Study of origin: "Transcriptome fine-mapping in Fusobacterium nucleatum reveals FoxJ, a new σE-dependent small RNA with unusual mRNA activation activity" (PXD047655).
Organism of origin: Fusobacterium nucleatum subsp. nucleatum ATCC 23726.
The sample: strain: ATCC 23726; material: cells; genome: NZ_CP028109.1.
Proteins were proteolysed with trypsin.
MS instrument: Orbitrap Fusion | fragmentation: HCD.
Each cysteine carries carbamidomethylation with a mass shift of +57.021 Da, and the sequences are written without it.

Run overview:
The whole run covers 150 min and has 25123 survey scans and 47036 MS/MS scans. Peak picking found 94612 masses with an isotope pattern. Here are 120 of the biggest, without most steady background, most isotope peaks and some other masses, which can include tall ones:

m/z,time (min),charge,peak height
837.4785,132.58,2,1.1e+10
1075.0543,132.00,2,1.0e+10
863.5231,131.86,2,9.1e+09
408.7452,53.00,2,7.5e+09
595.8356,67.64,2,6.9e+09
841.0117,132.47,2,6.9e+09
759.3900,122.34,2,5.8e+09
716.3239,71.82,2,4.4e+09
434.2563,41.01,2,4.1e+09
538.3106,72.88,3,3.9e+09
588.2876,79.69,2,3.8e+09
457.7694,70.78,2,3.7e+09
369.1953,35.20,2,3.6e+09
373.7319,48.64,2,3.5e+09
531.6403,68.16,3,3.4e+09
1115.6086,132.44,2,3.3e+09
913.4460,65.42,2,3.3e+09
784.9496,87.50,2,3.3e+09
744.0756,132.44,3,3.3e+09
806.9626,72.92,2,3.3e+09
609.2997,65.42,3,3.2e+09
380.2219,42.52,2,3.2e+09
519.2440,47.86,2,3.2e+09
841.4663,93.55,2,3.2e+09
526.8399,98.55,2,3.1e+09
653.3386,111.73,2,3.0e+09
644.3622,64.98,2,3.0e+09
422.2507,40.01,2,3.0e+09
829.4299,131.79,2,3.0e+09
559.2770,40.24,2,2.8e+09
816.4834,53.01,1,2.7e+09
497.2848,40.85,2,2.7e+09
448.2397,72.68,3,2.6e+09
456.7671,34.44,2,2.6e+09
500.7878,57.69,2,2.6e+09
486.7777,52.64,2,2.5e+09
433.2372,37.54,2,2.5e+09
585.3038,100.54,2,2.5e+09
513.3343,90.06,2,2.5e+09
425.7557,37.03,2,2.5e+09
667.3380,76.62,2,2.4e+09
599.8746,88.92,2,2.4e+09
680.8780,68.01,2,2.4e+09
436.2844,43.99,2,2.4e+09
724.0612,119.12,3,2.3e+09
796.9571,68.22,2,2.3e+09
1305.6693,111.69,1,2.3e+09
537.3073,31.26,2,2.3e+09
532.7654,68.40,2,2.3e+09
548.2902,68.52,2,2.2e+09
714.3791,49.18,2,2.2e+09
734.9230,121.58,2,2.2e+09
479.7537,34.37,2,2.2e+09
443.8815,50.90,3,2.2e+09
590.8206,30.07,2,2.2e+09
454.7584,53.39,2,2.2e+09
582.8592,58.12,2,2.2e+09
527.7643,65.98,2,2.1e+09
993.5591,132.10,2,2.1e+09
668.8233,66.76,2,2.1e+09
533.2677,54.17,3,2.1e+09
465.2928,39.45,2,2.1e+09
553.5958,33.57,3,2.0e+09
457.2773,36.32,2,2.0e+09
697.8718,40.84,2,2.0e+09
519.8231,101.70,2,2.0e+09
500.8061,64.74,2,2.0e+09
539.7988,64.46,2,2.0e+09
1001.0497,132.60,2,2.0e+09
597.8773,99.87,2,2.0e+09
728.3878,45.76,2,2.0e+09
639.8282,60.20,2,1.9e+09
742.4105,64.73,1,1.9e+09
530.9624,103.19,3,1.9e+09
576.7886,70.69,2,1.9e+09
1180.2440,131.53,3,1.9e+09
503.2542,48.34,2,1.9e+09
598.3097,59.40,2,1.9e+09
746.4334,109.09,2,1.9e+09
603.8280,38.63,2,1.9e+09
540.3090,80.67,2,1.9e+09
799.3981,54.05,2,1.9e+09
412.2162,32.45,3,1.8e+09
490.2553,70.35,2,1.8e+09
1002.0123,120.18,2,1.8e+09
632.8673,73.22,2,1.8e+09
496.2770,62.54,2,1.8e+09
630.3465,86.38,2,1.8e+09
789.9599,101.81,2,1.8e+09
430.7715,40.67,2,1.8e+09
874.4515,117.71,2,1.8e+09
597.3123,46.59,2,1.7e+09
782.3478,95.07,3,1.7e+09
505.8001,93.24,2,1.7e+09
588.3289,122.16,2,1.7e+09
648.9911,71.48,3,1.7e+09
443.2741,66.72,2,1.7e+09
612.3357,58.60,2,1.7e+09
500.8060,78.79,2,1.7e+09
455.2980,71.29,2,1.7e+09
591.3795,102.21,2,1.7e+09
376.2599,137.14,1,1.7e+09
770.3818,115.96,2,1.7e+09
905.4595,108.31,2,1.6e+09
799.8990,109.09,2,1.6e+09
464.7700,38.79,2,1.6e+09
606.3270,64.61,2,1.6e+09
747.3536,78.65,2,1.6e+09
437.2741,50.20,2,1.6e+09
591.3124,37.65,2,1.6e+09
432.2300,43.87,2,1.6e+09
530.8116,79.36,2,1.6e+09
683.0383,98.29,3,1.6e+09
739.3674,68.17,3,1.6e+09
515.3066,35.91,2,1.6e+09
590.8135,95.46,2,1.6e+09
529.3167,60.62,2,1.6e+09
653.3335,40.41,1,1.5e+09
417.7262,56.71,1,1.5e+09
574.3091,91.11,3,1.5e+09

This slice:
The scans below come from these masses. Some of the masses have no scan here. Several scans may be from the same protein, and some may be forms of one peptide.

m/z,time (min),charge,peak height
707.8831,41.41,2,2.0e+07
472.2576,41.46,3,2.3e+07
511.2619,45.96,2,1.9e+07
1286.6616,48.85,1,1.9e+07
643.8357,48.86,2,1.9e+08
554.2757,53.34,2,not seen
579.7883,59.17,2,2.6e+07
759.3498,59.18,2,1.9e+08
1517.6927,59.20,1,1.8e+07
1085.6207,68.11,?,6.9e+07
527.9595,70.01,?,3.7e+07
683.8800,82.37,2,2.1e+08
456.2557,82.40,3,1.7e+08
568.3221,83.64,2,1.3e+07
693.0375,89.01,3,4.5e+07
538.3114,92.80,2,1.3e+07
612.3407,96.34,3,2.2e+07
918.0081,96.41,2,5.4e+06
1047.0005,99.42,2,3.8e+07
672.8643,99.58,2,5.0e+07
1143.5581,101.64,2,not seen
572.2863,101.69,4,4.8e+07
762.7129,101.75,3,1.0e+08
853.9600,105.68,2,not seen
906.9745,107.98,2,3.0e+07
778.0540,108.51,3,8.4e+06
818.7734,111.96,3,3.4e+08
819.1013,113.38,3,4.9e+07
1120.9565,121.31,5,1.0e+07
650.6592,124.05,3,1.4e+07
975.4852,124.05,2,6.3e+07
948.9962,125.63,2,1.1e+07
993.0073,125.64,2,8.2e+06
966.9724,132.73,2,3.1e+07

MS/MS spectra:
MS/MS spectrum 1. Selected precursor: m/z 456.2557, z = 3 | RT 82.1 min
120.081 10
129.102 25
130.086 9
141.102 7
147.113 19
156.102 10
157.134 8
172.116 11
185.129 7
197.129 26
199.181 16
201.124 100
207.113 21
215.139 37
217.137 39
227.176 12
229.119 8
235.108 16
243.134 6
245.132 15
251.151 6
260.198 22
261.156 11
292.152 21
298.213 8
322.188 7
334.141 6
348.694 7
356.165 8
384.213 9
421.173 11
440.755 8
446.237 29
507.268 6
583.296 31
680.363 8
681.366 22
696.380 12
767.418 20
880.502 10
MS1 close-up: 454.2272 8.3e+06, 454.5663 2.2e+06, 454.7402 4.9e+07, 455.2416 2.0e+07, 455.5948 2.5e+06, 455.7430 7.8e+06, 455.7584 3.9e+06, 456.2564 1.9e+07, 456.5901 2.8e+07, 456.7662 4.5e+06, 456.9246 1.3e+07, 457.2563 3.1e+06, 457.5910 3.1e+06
Top candidate: ELMLLALHGQNK (confidence 99%)
Peak assignments:
* 129.102 = y1-18
* 130.086 = y1-17
* 147.113 = y1
* 215.139 = a2
* 243.134 = b2
* 261.156 = y2
* 292.152 = y5^2
* 298.213 = internal-LLA
* 322.188 = internal-ALH
* 348.694 = y6^2
* 356.165 = b3-18
* 384.213 = y7^2
* 440.755 = y8^2
* 446.237 = y4
* 583.296 = y5
* 696.380 = y6
* 767.418 = y7
* 880.502 = y8

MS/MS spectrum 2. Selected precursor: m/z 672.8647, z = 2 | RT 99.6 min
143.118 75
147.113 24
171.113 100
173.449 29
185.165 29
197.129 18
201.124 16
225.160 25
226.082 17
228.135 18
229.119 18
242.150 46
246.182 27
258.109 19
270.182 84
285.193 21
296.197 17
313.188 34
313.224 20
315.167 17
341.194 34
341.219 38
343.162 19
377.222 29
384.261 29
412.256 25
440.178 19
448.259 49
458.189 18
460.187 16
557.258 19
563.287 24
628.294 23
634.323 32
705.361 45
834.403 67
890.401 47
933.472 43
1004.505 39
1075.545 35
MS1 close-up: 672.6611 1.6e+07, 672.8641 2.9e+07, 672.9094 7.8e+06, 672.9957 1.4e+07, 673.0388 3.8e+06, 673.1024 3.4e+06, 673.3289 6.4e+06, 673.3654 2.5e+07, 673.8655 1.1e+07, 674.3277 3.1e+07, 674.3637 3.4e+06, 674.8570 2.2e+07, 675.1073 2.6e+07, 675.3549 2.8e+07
Top candidate: GLVAAVEAADAMVK (confidence 99%)
Peak assignments:
* 143.118 = a2
* 147.113 = y1
* 171.113 = b2
* 201.124 = internal-VE-28
* 229.119 = internal-VE
* 242.150 = internal-VAA
* 246.182 = y2
* 258.109 = internal-AAD
* 270.182 = b3
* 313.224 = a4
* 341.219 = b4
* 377.222 = y3
* 384.261 = a5
* 412.256 = b5
* 448.259 = y4
* 563.287 = y5
* 634.323 = y6
* 705.361 = y7
* 834.403 = y8
* 933.472 = y9
* 1004.505 = y10
* 1075.545 = y11

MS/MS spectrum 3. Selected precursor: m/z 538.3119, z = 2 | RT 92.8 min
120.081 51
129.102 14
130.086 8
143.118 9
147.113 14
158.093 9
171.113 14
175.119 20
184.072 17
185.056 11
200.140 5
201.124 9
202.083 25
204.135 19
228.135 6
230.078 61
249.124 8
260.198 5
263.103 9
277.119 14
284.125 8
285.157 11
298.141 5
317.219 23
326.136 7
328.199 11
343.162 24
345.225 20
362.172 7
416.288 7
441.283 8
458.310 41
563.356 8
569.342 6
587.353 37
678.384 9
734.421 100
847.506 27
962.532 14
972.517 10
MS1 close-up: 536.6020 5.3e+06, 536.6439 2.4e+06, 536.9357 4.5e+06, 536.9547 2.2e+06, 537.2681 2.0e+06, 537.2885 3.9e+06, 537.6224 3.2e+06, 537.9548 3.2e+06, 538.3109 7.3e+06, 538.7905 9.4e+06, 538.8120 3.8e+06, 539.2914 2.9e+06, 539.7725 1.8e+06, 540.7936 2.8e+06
Top candidate: IGNLDFVLGK (confidence 99%)
Peak assignments:
* 120.081 = immonium F
* 129.102 = y1-18
* 130.086 = y1-17
* 143.118 = a2
* 147.113 = y1
* 171.113 = b2
* 204.135 = y2
* 285.157 = b3
* 317.219 = y3
* 362.172 = internal-DFV
* 416.288 = y4
* 563.356 = y5
* 678.384 = y6
* 962.532 = y9
Likely also present: NDIFEIGLR [z=2] - y1 175.119, b2 230.078, b3 343.162, y3 345.225, y4 458.310, y5 587.353, y6 734.421, y7 847.506

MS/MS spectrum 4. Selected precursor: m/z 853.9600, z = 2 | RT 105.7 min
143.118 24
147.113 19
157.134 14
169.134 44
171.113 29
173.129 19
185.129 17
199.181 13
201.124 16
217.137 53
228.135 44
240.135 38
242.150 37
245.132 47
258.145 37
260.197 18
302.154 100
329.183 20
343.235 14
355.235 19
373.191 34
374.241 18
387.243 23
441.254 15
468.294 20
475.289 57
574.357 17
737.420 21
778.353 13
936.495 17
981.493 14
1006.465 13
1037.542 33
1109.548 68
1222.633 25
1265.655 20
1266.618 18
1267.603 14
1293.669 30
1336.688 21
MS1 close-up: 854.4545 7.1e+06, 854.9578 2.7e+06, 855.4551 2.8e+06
Top candidate: IGSIADITSFSFHAIK (confidence 99%)
Peak assignments:
* 143.118 = a2
* 147.113 = y1
* 171.113 = b2
* 240.135 = b3-18
* 258.145 = b3
* 260.197 = y2
* 329.183 = internal-GSIA
* 468.294 = y4
* 936.495 = y8
* 1037.542 = y9
* 1265.655 = y11
* 1336.688 = y12
Likely also present: LMGIALGAEDYVTNLK [z=2] - b2 245.132, b3 302.154, y3 374.241, y4 475.289, y5 574.357, y6 737.420, y8 981.493, y10 1109.548, y11 1222.633, y12 1293.669

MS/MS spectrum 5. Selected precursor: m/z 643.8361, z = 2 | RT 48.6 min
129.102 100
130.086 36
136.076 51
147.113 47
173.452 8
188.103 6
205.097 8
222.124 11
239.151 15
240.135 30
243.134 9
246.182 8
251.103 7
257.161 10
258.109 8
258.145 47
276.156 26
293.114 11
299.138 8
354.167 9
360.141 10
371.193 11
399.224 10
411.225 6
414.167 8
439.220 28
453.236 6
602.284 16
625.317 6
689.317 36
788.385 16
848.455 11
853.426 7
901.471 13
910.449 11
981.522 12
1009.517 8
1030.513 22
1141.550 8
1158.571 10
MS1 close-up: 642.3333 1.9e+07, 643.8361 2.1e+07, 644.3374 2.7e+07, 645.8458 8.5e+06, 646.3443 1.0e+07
Top candidate: KQELVSYYEK (confidence 99%)
Peak assignments:
* 129.102 = y1-18
* 130.086 = y1-17
* 136.076 = immonium Y
* 147.113 = y1
* 239.151 = b2-18
* 240.135 = b2-17
* 243.134 = internal-EL
* 251.103 = internal-SY
* 257.161 = b2
* 258.109 = internal-QE
* 258.145 = y2-18
* 276.156 = y2
* 293.114 = internal-YE
* 371.193 = internal-QEL
* 414.167 = internal-SYY
* 439.220 = y3
* 602.284 = y4
* 689.317 = y5
* 788.385 = y6
* 848.455 = b7
* 901.471 = y7
* 1030.513 = y8
* 1141.550 = y9-17
* 1158.571 = y9

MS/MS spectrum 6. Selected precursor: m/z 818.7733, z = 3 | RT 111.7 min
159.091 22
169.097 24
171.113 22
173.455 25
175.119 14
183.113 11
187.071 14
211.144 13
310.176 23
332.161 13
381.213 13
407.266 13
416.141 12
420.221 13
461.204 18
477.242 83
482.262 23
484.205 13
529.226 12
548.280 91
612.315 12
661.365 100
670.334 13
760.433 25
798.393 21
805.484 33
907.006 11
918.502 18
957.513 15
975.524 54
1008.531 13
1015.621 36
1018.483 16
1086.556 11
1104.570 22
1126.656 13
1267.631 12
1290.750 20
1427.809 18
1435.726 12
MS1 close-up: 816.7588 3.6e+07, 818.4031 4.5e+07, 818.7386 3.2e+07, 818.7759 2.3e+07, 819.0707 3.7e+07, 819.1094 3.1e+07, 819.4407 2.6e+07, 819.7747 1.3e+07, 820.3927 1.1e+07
Top candidate: LGENDIATNVHFQPLPLLTAYK (confidence 90%)
Peak assignments:
* 171.113 = b2
* 310.176 = y2
* 381.213 = y3
* 416.141 = internal-GEND
* 482.262 = y4
* 529.226 = b5
* 805.484 = y7
* 907.006 = y16^2
* 1015.621 = y9
* 1126.656 = y10-17
* 1290.750 = y11
* 1427.809 = y12
Likely also present: WGATTLWMAPAYEGTGVIAGSASR [z=3] - y1 175.119, y4 420.221, y5 477.242, y6 548.280, y7 661.365, y8 760.433, y10 918.502, y11 975.524, b9 1018.483, y12 1104.570, y13 1267.631, y15 1435.726

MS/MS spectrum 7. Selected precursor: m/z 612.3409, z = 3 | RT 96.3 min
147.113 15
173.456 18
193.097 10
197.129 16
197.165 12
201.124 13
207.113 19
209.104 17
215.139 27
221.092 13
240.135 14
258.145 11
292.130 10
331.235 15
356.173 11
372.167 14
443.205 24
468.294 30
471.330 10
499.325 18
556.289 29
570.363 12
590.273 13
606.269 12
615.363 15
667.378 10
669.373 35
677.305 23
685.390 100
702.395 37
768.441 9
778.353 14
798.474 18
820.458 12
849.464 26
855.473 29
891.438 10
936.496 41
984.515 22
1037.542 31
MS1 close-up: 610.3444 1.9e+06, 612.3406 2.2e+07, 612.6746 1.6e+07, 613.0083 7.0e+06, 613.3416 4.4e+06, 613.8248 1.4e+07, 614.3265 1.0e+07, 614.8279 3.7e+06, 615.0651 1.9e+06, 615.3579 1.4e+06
Compared with scan 4, the neutral mass is about 128.10 Da heavier. Shared peaks include scan 4's y1, y4, y8 and y9.
Top candidate: KIGSIADITSFSFHAIK (confidence 99%)
Peak assignments:
* 147.113 = y1
* 197.129 = internal-IT-18
* 201.124 = internal-SI
* 209.104 = internal-HA
* 215.139 = internal-IT
* 240.135 = internal-IGS-18
* 258.145 = internal-IGS
* 331.235 = y3
* 356.173 = internal-FHA
* 372.167 = internal-SFH
* 443.205 = internal-SFHA
* 468.294 = y4
* 471.330 = a5
* 499.325 = b5
* 570.363 = b6
* 615.363 = y5
* 667.378 = b7-18
* 685.390 = b7
* 702.395 = y6
* 798.474 = b8
* 849.464 = y7
* 936.496 = y8
* 1037.542 = y9

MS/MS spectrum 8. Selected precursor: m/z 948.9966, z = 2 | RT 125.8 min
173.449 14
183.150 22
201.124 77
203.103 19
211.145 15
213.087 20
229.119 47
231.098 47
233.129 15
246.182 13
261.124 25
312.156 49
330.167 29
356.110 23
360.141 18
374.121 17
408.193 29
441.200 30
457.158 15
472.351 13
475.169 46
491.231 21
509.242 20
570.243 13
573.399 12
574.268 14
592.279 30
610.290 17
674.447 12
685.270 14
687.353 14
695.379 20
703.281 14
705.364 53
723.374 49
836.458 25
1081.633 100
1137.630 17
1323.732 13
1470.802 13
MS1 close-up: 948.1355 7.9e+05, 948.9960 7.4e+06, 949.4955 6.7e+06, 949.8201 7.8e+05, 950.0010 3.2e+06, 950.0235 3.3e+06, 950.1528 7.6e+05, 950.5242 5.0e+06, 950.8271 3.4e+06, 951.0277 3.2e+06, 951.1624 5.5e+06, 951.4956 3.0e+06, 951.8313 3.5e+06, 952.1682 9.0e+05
Top candidate: DLTEEDIPYFTTLIVK (confidence 99%)
Peak assignments:
* 183.150 = internal-IP-28
* 201.124 = a2
* 203.103 = internal-TT
* 211.145 = internal-IP
* 213.087 = internal-TE-18
* 229.119 = b2
* 231.098 = internal-TE
* 233.129 = internal-PY-28
* 246.182 = y2
* 261.124 = internal-PY
* 312.156 = b3-18
* 330.167 = b3
* 356.110 = internal-EED-18
* 360.141 = internal-TEE
* 374.121 = internal-EED
* 408.193 = internal-PYF
* 441.200 = b4-18
* 472.351 = y4
* 475.169 = internal-TEED
* 509.242 = internal-PYFT
* 570.243 = b5-18
* 573.399 = y5
* 610.290 = internal-PYFTT
* 674.447 = y6
* 685.270 = b6-18
* 703.281 = b6
* 723.374 = internal-PYFTTL
* 1081.633 = y9

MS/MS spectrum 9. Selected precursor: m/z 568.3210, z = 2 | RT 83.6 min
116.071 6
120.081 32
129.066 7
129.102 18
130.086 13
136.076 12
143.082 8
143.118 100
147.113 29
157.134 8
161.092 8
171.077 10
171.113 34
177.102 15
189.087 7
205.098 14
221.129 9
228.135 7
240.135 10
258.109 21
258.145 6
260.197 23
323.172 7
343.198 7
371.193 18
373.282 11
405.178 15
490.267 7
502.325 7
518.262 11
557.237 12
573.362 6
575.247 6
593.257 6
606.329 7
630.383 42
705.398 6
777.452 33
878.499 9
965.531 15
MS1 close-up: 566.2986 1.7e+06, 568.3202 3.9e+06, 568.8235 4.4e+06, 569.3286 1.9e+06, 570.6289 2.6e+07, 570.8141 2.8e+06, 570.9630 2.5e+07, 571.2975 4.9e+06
Top candidate: GLSTFGAEIIK (confidence 99%)
Peak assignments:
* 120.081 = immonium F
* 129.066 = internal-GA
* 129.102 = y1-18
* 130.086 = y1-17
* 143.118 = a2
* 147.113 = y1
* 161.092 = internal-ST-28
* 171.077 = internal-ST-18
* 171.113 = b2
* 177.102 = internal-FG-28
* 189.087 = internal-ST
* 205.098 = internal-FG
* 240.135 = b3-18
* 258.109 = internal-GAE
* 258.145 = b3
* 260.197 = y2
* 371.193 = internal-GAEI
* 373.282 = y3
* 405.178 = internal-FGAE
* 502.325 = y4
* 573.362 = y5
* 630.383 = y6
* 777.452 = y7
* 878.499 = y8
* 965.531 = y9

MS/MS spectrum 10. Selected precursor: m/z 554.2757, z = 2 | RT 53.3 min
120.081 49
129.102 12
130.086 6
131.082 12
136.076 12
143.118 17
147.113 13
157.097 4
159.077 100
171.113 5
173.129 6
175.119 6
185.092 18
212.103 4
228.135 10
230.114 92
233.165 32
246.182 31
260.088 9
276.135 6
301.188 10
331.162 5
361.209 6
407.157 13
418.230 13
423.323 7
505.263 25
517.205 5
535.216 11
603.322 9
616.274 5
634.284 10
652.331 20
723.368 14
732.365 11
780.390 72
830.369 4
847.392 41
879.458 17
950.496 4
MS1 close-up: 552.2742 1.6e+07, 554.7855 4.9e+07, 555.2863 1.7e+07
Top candidate: FIDENSLNR (confidence 99%)
Peak assignments:
* 120.081 = immonium F
* 175.119 = y1
* 233.165 = a2
* 603.322 = y5
* 732.365 = y6
* 830.369 = y7-17
* 847.392 = y7
Likely also present: TGAVGAFSGDVK [z=2] - y1 147.113, b2 159.077, b3 230.114, y2 246.182, y3 361.209, y4 418.230, y5 505.263, y6 652.331, y7 723.368, y8 780.390, y9 879.458, y10 950.496

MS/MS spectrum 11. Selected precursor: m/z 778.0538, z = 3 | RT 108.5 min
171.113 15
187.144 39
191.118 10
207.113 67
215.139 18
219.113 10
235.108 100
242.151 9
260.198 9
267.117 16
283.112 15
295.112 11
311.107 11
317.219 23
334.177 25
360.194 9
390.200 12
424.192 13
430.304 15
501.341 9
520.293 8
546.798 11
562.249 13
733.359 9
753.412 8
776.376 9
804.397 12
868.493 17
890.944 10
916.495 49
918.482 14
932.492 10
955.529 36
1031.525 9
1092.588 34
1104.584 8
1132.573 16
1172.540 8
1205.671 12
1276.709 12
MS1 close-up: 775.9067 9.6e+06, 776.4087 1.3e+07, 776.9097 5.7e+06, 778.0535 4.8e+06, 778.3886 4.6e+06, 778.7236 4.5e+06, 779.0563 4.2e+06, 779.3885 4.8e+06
Top candidate: not identified
A peptide near this m/z would explain some peaks: M(ox)YLTDPIADMLTR [z=2] - b2 311.107, b3 424.192, y4 520.293, y8 916.495, y9 1031.525, y10 1132.573

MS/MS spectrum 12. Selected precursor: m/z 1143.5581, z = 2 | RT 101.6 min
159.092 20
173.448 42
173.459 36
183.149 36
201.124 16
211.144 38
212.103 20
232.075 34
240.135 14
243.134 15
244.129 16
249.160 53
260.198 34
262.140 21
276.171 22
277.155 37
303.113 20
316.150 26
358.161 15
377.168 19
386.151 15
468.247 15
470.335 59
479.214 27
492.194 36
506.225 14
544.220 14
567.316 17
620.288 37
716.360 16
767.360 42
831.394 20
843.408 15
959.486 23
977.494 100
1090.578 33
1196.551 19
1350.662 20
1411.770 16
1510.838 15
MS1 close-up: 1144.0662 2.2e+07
Top candidate: YLSDLTDKMELPIFKDDDK (confidence 90%)
Peak assignments:
* 183.149 = internal-LP-28
* 201.124 = internal-LS
* 211.144 = internal-LP
* 243.134 = internal-EL
* 244.129 = y2-18
* 249.160 = a2
* 262.140 = y2
* 276.171 = internal-FK
* 277.155 = b2
* 316.150 = internal-LSD
* 377.168 = y3
* 479.214 = b4
* 492.194 = y4
* 506.225 = internal-FKDD
* 620.288 = y5
* 716.360 = internal-PIFKDD
* 767.360 = y6
* 959.486 = y8-18
* 977.494 = y8
* 1090.578 = y9
* 1196.551 = b10
* 1350.662 = y11

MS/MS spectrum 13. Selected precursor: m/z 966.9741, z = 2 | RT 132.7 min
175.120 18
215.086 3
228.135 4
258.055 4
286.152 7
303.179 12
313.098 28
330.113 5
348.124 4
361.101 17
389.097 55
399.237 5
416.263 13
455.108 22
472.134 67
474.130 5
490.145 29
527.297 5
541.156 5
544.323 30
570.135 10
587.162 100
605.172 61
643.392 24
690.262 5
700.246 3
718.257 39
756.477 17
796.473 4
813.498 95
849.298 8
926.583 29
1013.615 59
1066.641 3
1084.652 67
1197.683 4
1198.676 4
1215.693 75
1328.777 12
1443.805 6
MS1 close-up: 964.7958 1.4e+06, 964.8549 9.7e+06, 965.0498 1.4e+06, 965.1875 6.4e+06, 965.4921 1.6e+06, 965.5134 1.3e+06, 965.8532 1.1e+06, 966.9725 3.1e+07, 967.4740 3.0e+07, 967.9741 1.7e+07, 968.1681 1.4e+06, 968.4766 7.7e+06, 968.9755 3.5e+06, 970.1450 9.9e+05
Top candidate: CN(-nh3)MTDIMASIGLVQLQR (confidence 75%)
Peak assignments:
* 175.120 = y1
* 228.135 = internal-VQ
* 258.055 = b2
* 286.152 = y2-17
* 303.179 = y2
* 330.113 = internal-N(-nh3)MT
* 348.124 = internal-MTD
* 361.101 = a3
* 389.097 = b3
* 399.237 = y3-17
* 416.263 = y3
* 472.134 = b4-18
* 490.145 = b4
* 527.297 = y4-17
* 544.323 = y4
* 587.162 = b5-18
* 605.172 = b5
* 643.392 = y5
* 690.262 = a6
* 700.246 = b6-18
* 718.257 = b6
* 756.477 = y6
* 796.473 = y7-17
* 813.498 = y7
* 849.298 = b7
* 926.583 = y8
* 1013.615 = y9
* 1066.641 = y10-18
* 1084.652 = y10
* 1197.683 = y11-18
* 1198.676 = y11-17
* 1215.693 = y11
* 1328.777 = y12
* 1443.805 = y13

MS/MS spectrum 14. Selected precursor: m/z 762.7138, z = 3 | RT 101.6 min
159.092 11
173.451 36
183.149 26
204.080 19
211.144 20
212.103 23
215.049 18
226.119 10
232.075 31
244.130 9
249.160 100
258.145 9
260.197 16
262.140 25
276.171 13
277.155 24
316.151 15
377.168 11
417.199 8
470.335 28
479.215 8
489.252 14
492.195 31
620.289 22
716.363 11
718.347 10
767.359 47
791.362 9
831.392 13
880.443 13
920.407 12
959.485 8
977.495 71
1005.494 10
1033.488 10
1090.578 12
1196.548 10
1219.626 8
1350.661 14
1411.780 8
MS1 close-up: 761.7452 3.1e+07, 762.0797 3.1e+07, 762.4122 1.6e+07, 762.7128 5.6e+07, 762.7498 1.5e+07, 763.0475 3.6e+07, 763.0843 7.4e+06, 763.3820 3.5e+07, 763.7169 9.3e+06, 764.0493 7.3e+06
The same neutral mass as scan 12, in a different charge state and at about the same time. Recurring here: scan 12's y2, y3, y4, y5, y6, y8, y9 and y11.
Top candidate: YLSDLTDKMELPIFKDDDK (confidence 99%)
Peak assignments:
* 183.149 = internal-LP-28
* 211.144 = internal-LP
* 244.130 = y2-18
* 249.160 = a2
* 262.140 = y2
* 276.171 = internal-FK
* 277.155 = b2
* 316.151 = internal-LSD
* 377.168 = y3
* 417.199 = internal-SDLT
* 479.215 = b4
* 489.252 = y8^2
* 492.195 = y4
* 620.289 = y5
* 716.363 = internal-PIFKDD
* 767.359 = y6
* 880.443 = y7
* 959.485 = y8-18
* 977.495 = y8
* 1005.494 = y17^2
* 1090.578 = y9
* 1196.548 = b10
* 1219.626 = y10
* 1350.661 = y11

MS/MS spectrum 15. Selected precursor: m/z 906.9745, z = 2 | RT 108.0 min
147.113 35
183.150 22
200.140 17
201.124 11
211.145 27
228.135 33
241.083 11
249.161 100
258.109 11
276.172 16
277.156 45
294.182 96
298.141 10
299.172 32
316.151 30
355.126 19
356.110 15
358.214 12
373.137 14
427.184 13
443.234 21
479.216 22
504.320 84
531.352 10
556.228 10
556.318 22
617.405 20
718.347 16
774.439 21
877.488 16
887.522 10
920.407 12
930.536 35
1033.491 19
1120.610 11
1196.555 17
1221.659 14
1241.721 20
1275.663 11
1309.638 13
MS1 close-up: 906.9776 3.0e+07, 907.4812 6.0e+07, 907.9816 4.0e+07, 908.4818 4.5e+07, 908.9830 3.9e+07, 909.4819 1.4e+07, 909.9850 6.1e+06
Relative to scan 12, this peptide measures about 473.17 Da lighter. The peaks in common include that scan's b2, b4 and b10. Shifted by that mass: scan 12's y8 to 504.320 (y4 here), y9 to 617.405 (y5 here), y11 to 877.488 (y7 here).
Top candidate: YLSDLTDKMELPIFK (confidence 99%)
Peak assignments:
* 147.113 = y1
* 183.150 = internal-LP-28
* 201.124 = internal-LS
* 211.145 = internal-LP
* 249.161 = a2
* 276.172 = y2-18
* 277.156 = b2
* 294.182 = y2
* 298.141 = internal-LSD-18
* 316.151 = internal-LSD
* 358.214 = internal-PIF
* 479.216 = b4
* 504.320 = y4
* 617.405 = y5
* 877.488 = y7
* 1120.610 = y9
* 1196.555 = b10
* 1221.659 = y10
* 1309.638 = b11

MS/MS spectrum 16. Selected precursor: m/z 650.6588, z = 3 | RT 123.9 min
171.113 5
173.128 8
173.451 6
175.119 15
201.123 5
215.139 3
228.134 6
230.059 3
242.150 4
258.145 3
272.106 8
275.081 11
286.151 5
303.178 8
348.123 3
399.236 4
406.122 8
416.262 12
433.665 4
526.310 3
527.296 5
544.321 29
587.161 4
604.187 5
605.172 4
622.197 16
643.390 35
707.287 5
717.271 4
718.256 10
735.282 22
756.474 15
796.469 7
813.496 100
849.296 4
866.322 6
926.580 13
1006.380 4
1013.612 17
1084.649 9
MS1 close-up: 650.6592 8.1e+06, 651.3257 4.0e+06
Top candidate: CNMTDIMASIGLVQLQR (confidence 99%)
Peak assignments:
* 171.113 = internal-IG
* 173.128 = internal-SI-28
* 175.119 = y1
* 201.123 = internal-SI
* 228.134 = internal-VQ
* 242.150 = internal-QL
* 258.145 = internal-SIG
* 275.081 = b2
* 286.151 = y2-17
* 303.178 = y2
* 348.123 = internal-MTD
* 399.236 = y3-17
* 406.122 = b3
* 416.262 = y3
* 526.310 = y4-18
* 527.296 = y4-17
* 544.321 = y4
* 604.187 = b5-18
* 605.172 = b5-17
* 622.197 = b5
* 643.390 = y5
* 707.287 = a6
* 717.271 = b6-18
* 718.256 = b6-17
* 735.282 = b6
* 756.474 = y6
* 796.469 = y7-17
* 813.496 = y7
* 849.296 = b7-17
* 866.322 = b7
* 926.580 = y8
* 1006.380 = b9-18
* 1013.612 = y9
* 1084.649 = y10

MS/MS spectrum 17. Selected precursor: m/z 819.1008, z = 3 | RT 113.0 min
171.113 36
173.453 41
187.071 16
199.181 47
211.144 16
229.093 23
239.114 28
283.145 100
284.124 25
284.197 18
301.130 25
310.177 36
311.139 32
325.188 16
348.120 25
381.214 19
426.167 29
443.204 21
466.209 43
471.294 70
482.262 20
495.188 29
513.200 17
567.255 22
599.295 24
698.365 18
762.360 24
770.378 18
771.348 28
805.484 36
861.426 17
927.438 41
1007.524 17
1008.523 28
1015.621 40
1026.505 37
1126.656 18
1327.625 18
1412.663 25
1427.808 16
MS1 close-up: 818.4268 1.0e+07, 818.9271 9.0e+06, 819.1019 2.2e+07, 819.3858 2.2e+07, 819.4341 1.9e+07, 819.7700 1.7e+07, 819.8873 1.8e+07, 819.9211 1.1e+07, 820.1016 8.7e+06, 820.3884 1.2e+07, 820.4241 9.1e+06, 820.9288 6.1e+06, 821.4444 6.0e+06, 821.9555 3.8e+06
Compared with scan 6, this peptide measures about 0.98 Da heavier. Shared peaks include scan 6's b2, y2, y3, y4, y7, y9 and y12.
Top candidate: LGEN(deam)DIATNVHFQPLPLLTAYK (confidence 55%); or LGENDIATN(deam)VHFQPLPLLTAYK (confidence 25%)
Peak assignments (best match):
* 171.113 = b2
* 310.177 = y2
* 381.214 = y3
* 482.262 = y4
* 805.484 = y7
* 1015.621 = y9
* 1126.656 = y10-17
* 1427.808 = y12

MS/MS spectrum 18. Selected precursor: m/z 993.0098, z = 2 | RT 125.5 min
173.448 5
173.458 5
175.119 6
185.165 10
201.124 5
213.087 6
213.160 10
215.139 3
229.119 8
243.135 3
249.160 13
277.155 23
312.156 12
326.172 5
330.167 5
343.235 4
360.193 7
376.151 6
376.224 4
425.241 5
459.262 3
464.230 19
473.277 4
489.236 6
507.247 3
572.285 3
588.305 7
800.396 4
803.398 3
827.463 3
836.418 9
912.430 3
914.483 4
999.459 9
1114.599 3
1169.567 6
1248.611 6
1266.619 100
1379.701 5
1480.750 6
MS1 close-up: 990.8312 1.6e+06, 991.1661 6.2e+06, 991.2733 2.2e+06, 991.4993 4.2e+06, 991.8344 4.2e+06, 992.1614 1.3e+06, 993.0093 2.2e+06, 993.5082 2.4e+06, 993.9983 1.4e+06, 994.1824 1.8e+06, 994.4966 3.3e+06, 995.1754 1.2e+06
Top candidate: YLVETIPGISSFVDMASR (confidence 99%)
Peak assignments:
* 175.119 = y1
* 185.165 = internal-LV-28
* 201.124 = internal-IS
* 213.160 = internal-LV
* 215.139 = internal-TI
* 229.119 = internal-VE
* 249.160 = a2
* 277.155 = b2
* 312.156 = internal-VET-18
* 330.167 = internal-VET
* 376.224 = b3
* 464.230 = y4
* 588.305 = b5-18
* 912.430 = y8
* 999.459 = y9
* 1169.567 = y11
* 1248.611 = y12-18
* 1266.619 = y12
* 1379.701 = y13
* 1480.750 = y14

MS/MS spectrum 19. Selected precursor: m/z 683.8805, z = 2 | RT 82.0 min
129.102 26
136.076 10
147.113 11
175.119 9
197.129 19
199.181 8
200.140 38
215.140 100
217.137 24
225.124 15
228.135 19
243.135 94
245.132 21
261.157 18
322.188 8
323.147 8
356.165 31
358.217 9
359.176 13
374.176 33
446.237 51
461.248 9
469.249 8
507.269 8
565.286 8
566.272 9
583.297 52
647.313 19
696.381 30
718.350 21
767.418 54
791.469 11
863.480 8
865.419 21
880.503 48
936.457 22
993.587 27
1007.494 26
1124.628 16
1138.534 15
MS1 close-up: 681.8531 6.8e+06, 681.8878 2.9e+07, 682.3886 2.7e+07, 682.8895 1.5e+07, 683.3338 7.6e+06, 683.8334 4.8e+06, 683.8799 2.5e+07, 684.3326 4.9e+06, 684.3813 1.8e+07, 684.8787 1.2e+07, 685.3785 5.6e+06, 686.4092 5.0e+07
The same neutral mass as scan 1, at another charge and at about the same time. Recurring here: that scan's b2, y1, y2, y4, y5, y6, y7 and y8.
Top candidate: ELMLLALHGQNK (confidence 99%)
Peak assignments:
* 129.102 = y1-18
* 147.113 = y1
* 215.140 = a2
* 217.137 = internal-LM-28
* 225.124 = b2-18
* 243.135 = b2
* 245.132 = internal-LM
* 261.157 = y2
* 322.188 = internal-ALH
* 323.147 = internal-HGQ
* 356.165 = b3-18
* 358.217 = internal-LML
* 374.176 = b3
* 446.237 = y4
* 469.249 = b4-18
* 566.272 = y5-17
* 583.297 = y5
* 696.381 = y6
* 767.418 = y7
* 863.480 = y8-17
* 880.503 = y8
* 993.587 = y9
* 1124.628 = y10

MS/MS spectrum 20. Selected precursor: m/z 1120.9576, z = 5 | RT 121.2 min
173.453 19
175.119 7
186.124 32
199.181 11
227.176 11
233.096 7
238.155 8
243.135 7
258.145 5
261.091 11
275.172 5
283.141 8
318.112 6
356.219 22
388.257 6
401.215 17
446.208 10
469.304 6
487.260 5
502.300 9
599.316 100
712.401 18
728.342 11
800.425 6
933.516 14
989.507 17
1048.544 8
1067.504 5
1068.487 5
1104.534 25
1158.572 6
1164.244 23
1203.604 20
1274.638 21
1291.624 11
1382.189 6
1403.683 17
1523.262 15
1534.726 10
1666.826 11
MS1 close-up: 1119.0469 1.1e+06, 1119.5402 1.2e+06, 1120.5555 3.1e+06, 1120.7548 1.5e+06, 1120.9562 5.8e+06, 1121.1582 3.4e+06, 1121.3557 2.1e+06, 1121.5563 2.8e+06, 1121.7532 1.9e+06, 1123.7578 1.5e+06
Top candidate: no reliable match

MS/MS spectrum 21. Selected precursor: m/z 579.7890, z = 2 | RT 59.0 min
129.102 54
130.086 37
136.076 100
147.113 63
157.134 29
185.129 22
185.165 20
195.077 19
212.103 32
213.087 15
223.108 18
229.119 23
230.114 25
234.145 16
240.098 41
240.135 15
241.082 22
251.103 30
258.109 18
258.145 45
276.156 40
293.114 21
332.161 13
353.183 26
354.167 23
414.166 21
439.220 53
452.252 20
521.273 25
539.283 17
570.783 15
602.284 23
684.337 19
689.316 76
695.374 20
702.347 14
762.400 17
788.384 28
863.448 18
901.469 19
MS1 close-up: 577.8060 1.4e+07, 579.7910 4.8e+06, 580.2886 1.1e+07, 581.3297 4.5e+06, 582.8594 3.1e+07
Against scan 5, the neutral mass is about 128.09 Da lighter. Shared peaks include scan 5's y1, y2, y3, y4, y5, y6 and y7.
Top candidate: QELVSYYEK (confidence 99%)
Peak assignments:
* 129.102 = y1-18
* 130.086 = y1-17
* 136.076 = immonium Y
* 147.113 = y1
* 223.108 = internal-SY-28
* 230.114 = a2
* 240.098 = b2-18
* 241.082 = b2-17
* 251.103 = internal-SY
* 258.109 = b2
* 258.145 = y2-18
* 276.156 = y2
* 293.114 = internal-YE
* 353.183 = b3-18
* 354.167 = b3-17
* 414.166 = internal-SYY
* 439.220 = y3
* 452.252 = b4-18
* 539.283 = b5-18
* 570.783 = parent-18^2
* 602.284 = y4
* 689.316 = y5
* 702.347 = b6-18
* 788.384 = y6
* 901.469 = y7

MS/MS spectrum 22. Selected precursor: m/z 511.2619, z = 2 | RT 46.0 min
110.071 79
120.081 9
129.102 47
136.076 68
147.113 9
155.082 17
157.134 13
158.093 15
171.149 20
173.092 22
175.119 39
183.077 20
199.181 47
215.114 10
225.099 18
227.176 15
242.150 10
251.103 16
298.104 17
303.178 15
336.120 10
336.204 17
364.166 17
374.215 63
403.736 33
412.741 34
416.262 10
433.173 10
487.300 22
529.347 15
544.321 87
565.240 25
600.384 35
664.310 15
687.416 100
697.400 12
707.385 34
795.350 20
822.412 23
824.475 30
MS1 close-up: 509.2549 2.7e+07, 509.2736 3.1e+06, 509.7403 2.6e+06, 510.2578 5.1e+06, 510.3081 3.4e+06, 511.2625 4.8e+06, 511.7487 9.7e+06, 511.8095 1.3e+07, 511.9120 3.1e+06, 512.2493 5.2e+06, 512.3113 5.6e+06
Top candidate: IIMVSNCGK (confidence 99%)
Peak assignments:
* 129.102 = y1-18
* 147.113 = y1
* 199.181 = a2
* 227.176 = b2
* 364.166 = y3
* 544.321 = b5
* 565.240 = y5
* 664.310 = y6
* 795.350 = y7
Likely also present: VVHSALGALR [z=2] - y1 175.119, b3 336.204, y4 416.262, y5 529.347, y6 600.384, y7 687.416, y8 824.475

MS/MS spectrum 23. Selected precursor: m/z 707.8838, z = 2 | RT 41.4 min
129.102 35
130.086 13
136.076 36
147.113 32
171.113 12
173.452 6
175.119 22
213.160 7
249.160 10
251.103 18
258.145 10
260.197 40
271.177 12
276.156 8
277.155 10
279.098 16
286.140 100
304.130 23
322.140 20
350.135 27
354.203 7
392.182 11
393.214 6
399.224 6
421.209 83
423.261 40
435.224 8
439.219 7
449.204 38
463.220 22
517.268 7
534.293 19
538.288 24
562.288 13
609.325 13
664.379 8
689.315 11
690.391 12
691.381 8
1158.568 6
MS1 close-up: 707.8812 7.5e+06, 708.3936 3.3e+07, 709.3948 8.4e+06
Compared with scan 5, the neutral mass is about 128.10 Da heavier. The peaks in common include that scan's y1, y2, y3, y5 and y9.
Top candidate: KKQELVSYYEK (confidence 99%)
Peak assignments:
* 129.102 = y1-18
* 130.086 = y1-17
* 136.076 = immonium Y
* 147.113 = y1
* 258.145 = y2-18
* 276.156 = y2
* 421.209 = y3-18
* 439.219 = y3
* 689.315 = y5
* 1158.568 = y9

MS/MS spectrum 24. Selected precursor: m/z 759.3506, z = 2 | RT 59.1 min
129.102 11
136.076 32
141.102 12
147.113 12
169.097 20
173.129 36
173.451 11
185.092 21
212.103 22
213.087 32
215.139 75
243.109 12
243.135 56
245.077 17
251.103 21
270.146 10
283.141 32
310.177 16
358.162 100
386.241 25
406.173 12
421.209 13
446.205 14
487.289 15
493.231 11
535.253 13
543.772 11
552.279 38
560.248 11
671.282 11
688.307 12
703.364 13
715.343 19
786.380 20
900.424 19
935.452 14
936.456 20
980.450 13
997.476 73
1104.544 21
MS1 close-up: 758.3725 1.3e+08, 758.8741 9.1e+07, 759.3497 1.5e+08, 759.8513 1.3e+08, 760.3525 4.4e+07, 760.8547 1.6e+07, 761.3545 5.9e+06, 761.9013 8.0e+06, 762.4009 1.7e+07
Top candidate: IEDYPNAYNQYK (confidence 99%)
Peak assignments:
* 129.102 = y1-18
* 136.076 = immonium Y
* 147.113 = y1
* 212.103 = internal-PN
* 215.139 = a2
* 243.109 = internal-NQ
* 243.135 = b2
* 245.077 = internal-ED
* 283.141 = internal-PNA
* 310.177 = y2
* 358.162 = b3
* 406.173 = internal-YNQ
* 421.209 = y3-17
* 446.205 = internal-YPNA
* 535.253 = y4-17
* 552.279 = y4
* 560.248 = internal-PNAYN
* 688.307 = internal-PNAYNQ
* 715.343 = y5
* 786.380 = y6
* 900.424 = y7
* 980.450 = y8-17
* 997.476 = y8
Likely also present: TVPDPATMTDTPAAK [z=2] - y4 386.241, y5 487.289, y7 703.364, y9 935.452

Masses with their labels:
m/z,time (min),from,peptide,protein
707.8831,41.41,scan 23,KKQELVSYYEK,DegT/DnrJ/EryC1/StrS aminotransferase family protein (D5RFH3)
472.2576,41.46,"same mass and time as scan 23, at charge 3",KKQELVSYYEK,DegT/DnrJ/EryC1/StrS aminotransferase family protein (D5RFH3)
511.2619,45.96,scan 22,IIMVSNCGK,cobI
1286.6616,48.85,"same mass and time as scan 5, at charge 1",KQELVSYYEK,DegT/DnrJ/EryC1/StrS aminotransferase family protein (D5RFH3)
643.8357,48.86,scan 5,KQELVSYYEK,DegT/DnrJ/EryC1/StrS aminotransferase family protein (D5RFH3)
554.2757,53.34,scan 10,FIDENSLNR,mutS3
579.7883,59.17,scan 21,QELVSYYEK,DegT/DnrJ/EryC1/StrS aminotransferase family protein (D5RFH3)
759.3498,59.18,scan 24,IEDYPNAYNQYK,DegT/DnrJ/EryC1/StrS aminotransferase family protein (D5RFH3)
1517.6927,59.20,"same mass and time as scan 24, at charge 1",IEDYPNAYNQYK,DegT/DnrJ/EryC1/StrS aminotransferase family protein (D5RFH3)
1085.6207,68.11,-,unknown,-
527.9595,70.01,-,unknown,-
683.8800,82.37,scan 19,ELMLLALHGQNK,DegT/DnrJ/EryC1/StrS aminotransferase family protein (D5RFH3)
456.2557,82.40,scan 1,ELMLLALHGQNK,DegT/DnrJ/EryC1/StrS aminotransferase family protein (D5RFH3)
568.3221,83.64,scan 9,GLSTFGAEIIK,mutS3
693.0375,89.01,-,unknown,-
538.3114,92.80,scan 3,IGNLDFVLGK,mutS3
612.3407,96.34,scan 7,KIGSIADITSFSFHAIK,DegT/DnrJ/EryC1/StrS aminotransferase family protein (D5RFH3)
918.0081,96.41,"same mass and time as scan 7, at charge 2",KIGSIADITSFSFHAIK,DegT/DnrJ/EryC1/StrS aminotransferase family protein (D5RFH3)
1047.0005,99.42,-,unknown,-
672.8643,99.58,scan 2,GLVAAVEAADAMVK,BMC domain protein (D5RF34)
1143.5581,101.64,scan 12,YLSDLTDKMELPIFKDDDK,DegT/DnrJ/EryC1/StrS aminotransferase family protein (D5RFH3)
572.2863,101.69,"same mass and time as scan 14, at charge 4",YLSDLTDKMELPIFKDDDK,DegT/DnrJ/EryC1/StrS aminotransferase family protein (D5RFH3)
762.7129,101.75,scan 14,YLSDLTDKMELPIFKDDDK,DegT/DnrJ/EryC1/StrS aminotransferase family protein (D5RFH3)
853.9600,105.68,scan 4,IGSIADITSFSFHAIK,DegT/DnrJ/EryC1/StrS aminotransferase family protein (D5RFH3)
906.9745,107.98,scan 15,YLSDLTDKMELPIFK,DegT/DnrJ/EryC1/StrS aminotransferase family protein (D5RFH3)
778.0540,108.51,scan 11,unknown,-
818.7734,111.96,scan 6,LGENDIATNVHFQPLPLLTAYK,DegT/DnrJ/EryC1/StrS aminotransferase family protein (D5RFH3)
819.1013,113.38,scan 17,LGEN(deam)DIATNVHFQPLPLLTAYK (uncertain),"DegT/DnrJ/EryC1/StrS aminotransferase family protein (D5RFH3), if the peptide is right"
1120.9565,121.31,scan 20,unknown,-
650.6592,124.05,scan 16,CNMTDIMASIGLVQLQR,DegT/DnrJ/EryC1/StrS aminotransferase family protein (D5RFH3)
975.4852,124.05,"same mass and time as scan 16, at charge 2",CNMTDIMASIGLVQLQR,DegT/DnrJ/EryC1/StrS aminotransferase family protein (D5RFH3)
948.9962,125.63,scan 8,DLTEEDIPYFTTLIVK,cobI
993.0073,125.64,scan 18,YLVETIPGISSFVDMASR,cobI
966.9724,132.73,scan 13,CN(-nh3)MTDIMASIGLVQLQR (uncertain),"DegT/DnrJ/EryC1/StrS aminotransferase family protein (D5RFH3), if the peptide is right"

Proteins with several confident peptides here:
- Scans 1, 4, 5, 6, 7, 12, 14, 15, 16, 19, 21, 23 and 24: 11 peptides of DegT/DnrJ/EryC1/StrS aminotransferase family protein (HMPREF0397_1958, D5RFH3). These scans cover residues 190-206, 232-243, 265-281, 289-318, 344-365 and 371-382 of its 409 residues. Scans 13 and 17 may belong here too.
- Scans 3, 9 and 10: 3 peptides of MutS domain V protein (mutS3, D5RCR3). These scans cover residues 3-11, 223-232 and 341-351 of its 487 residues.
- Scans 8, 18 and 22: 3 peptides of Cobalt-precorrin-2 C(20)-methyltransferase (cobI, D5RA02). These scans cover residues 119-136, 194-202 and 213-228 of its 240 residues.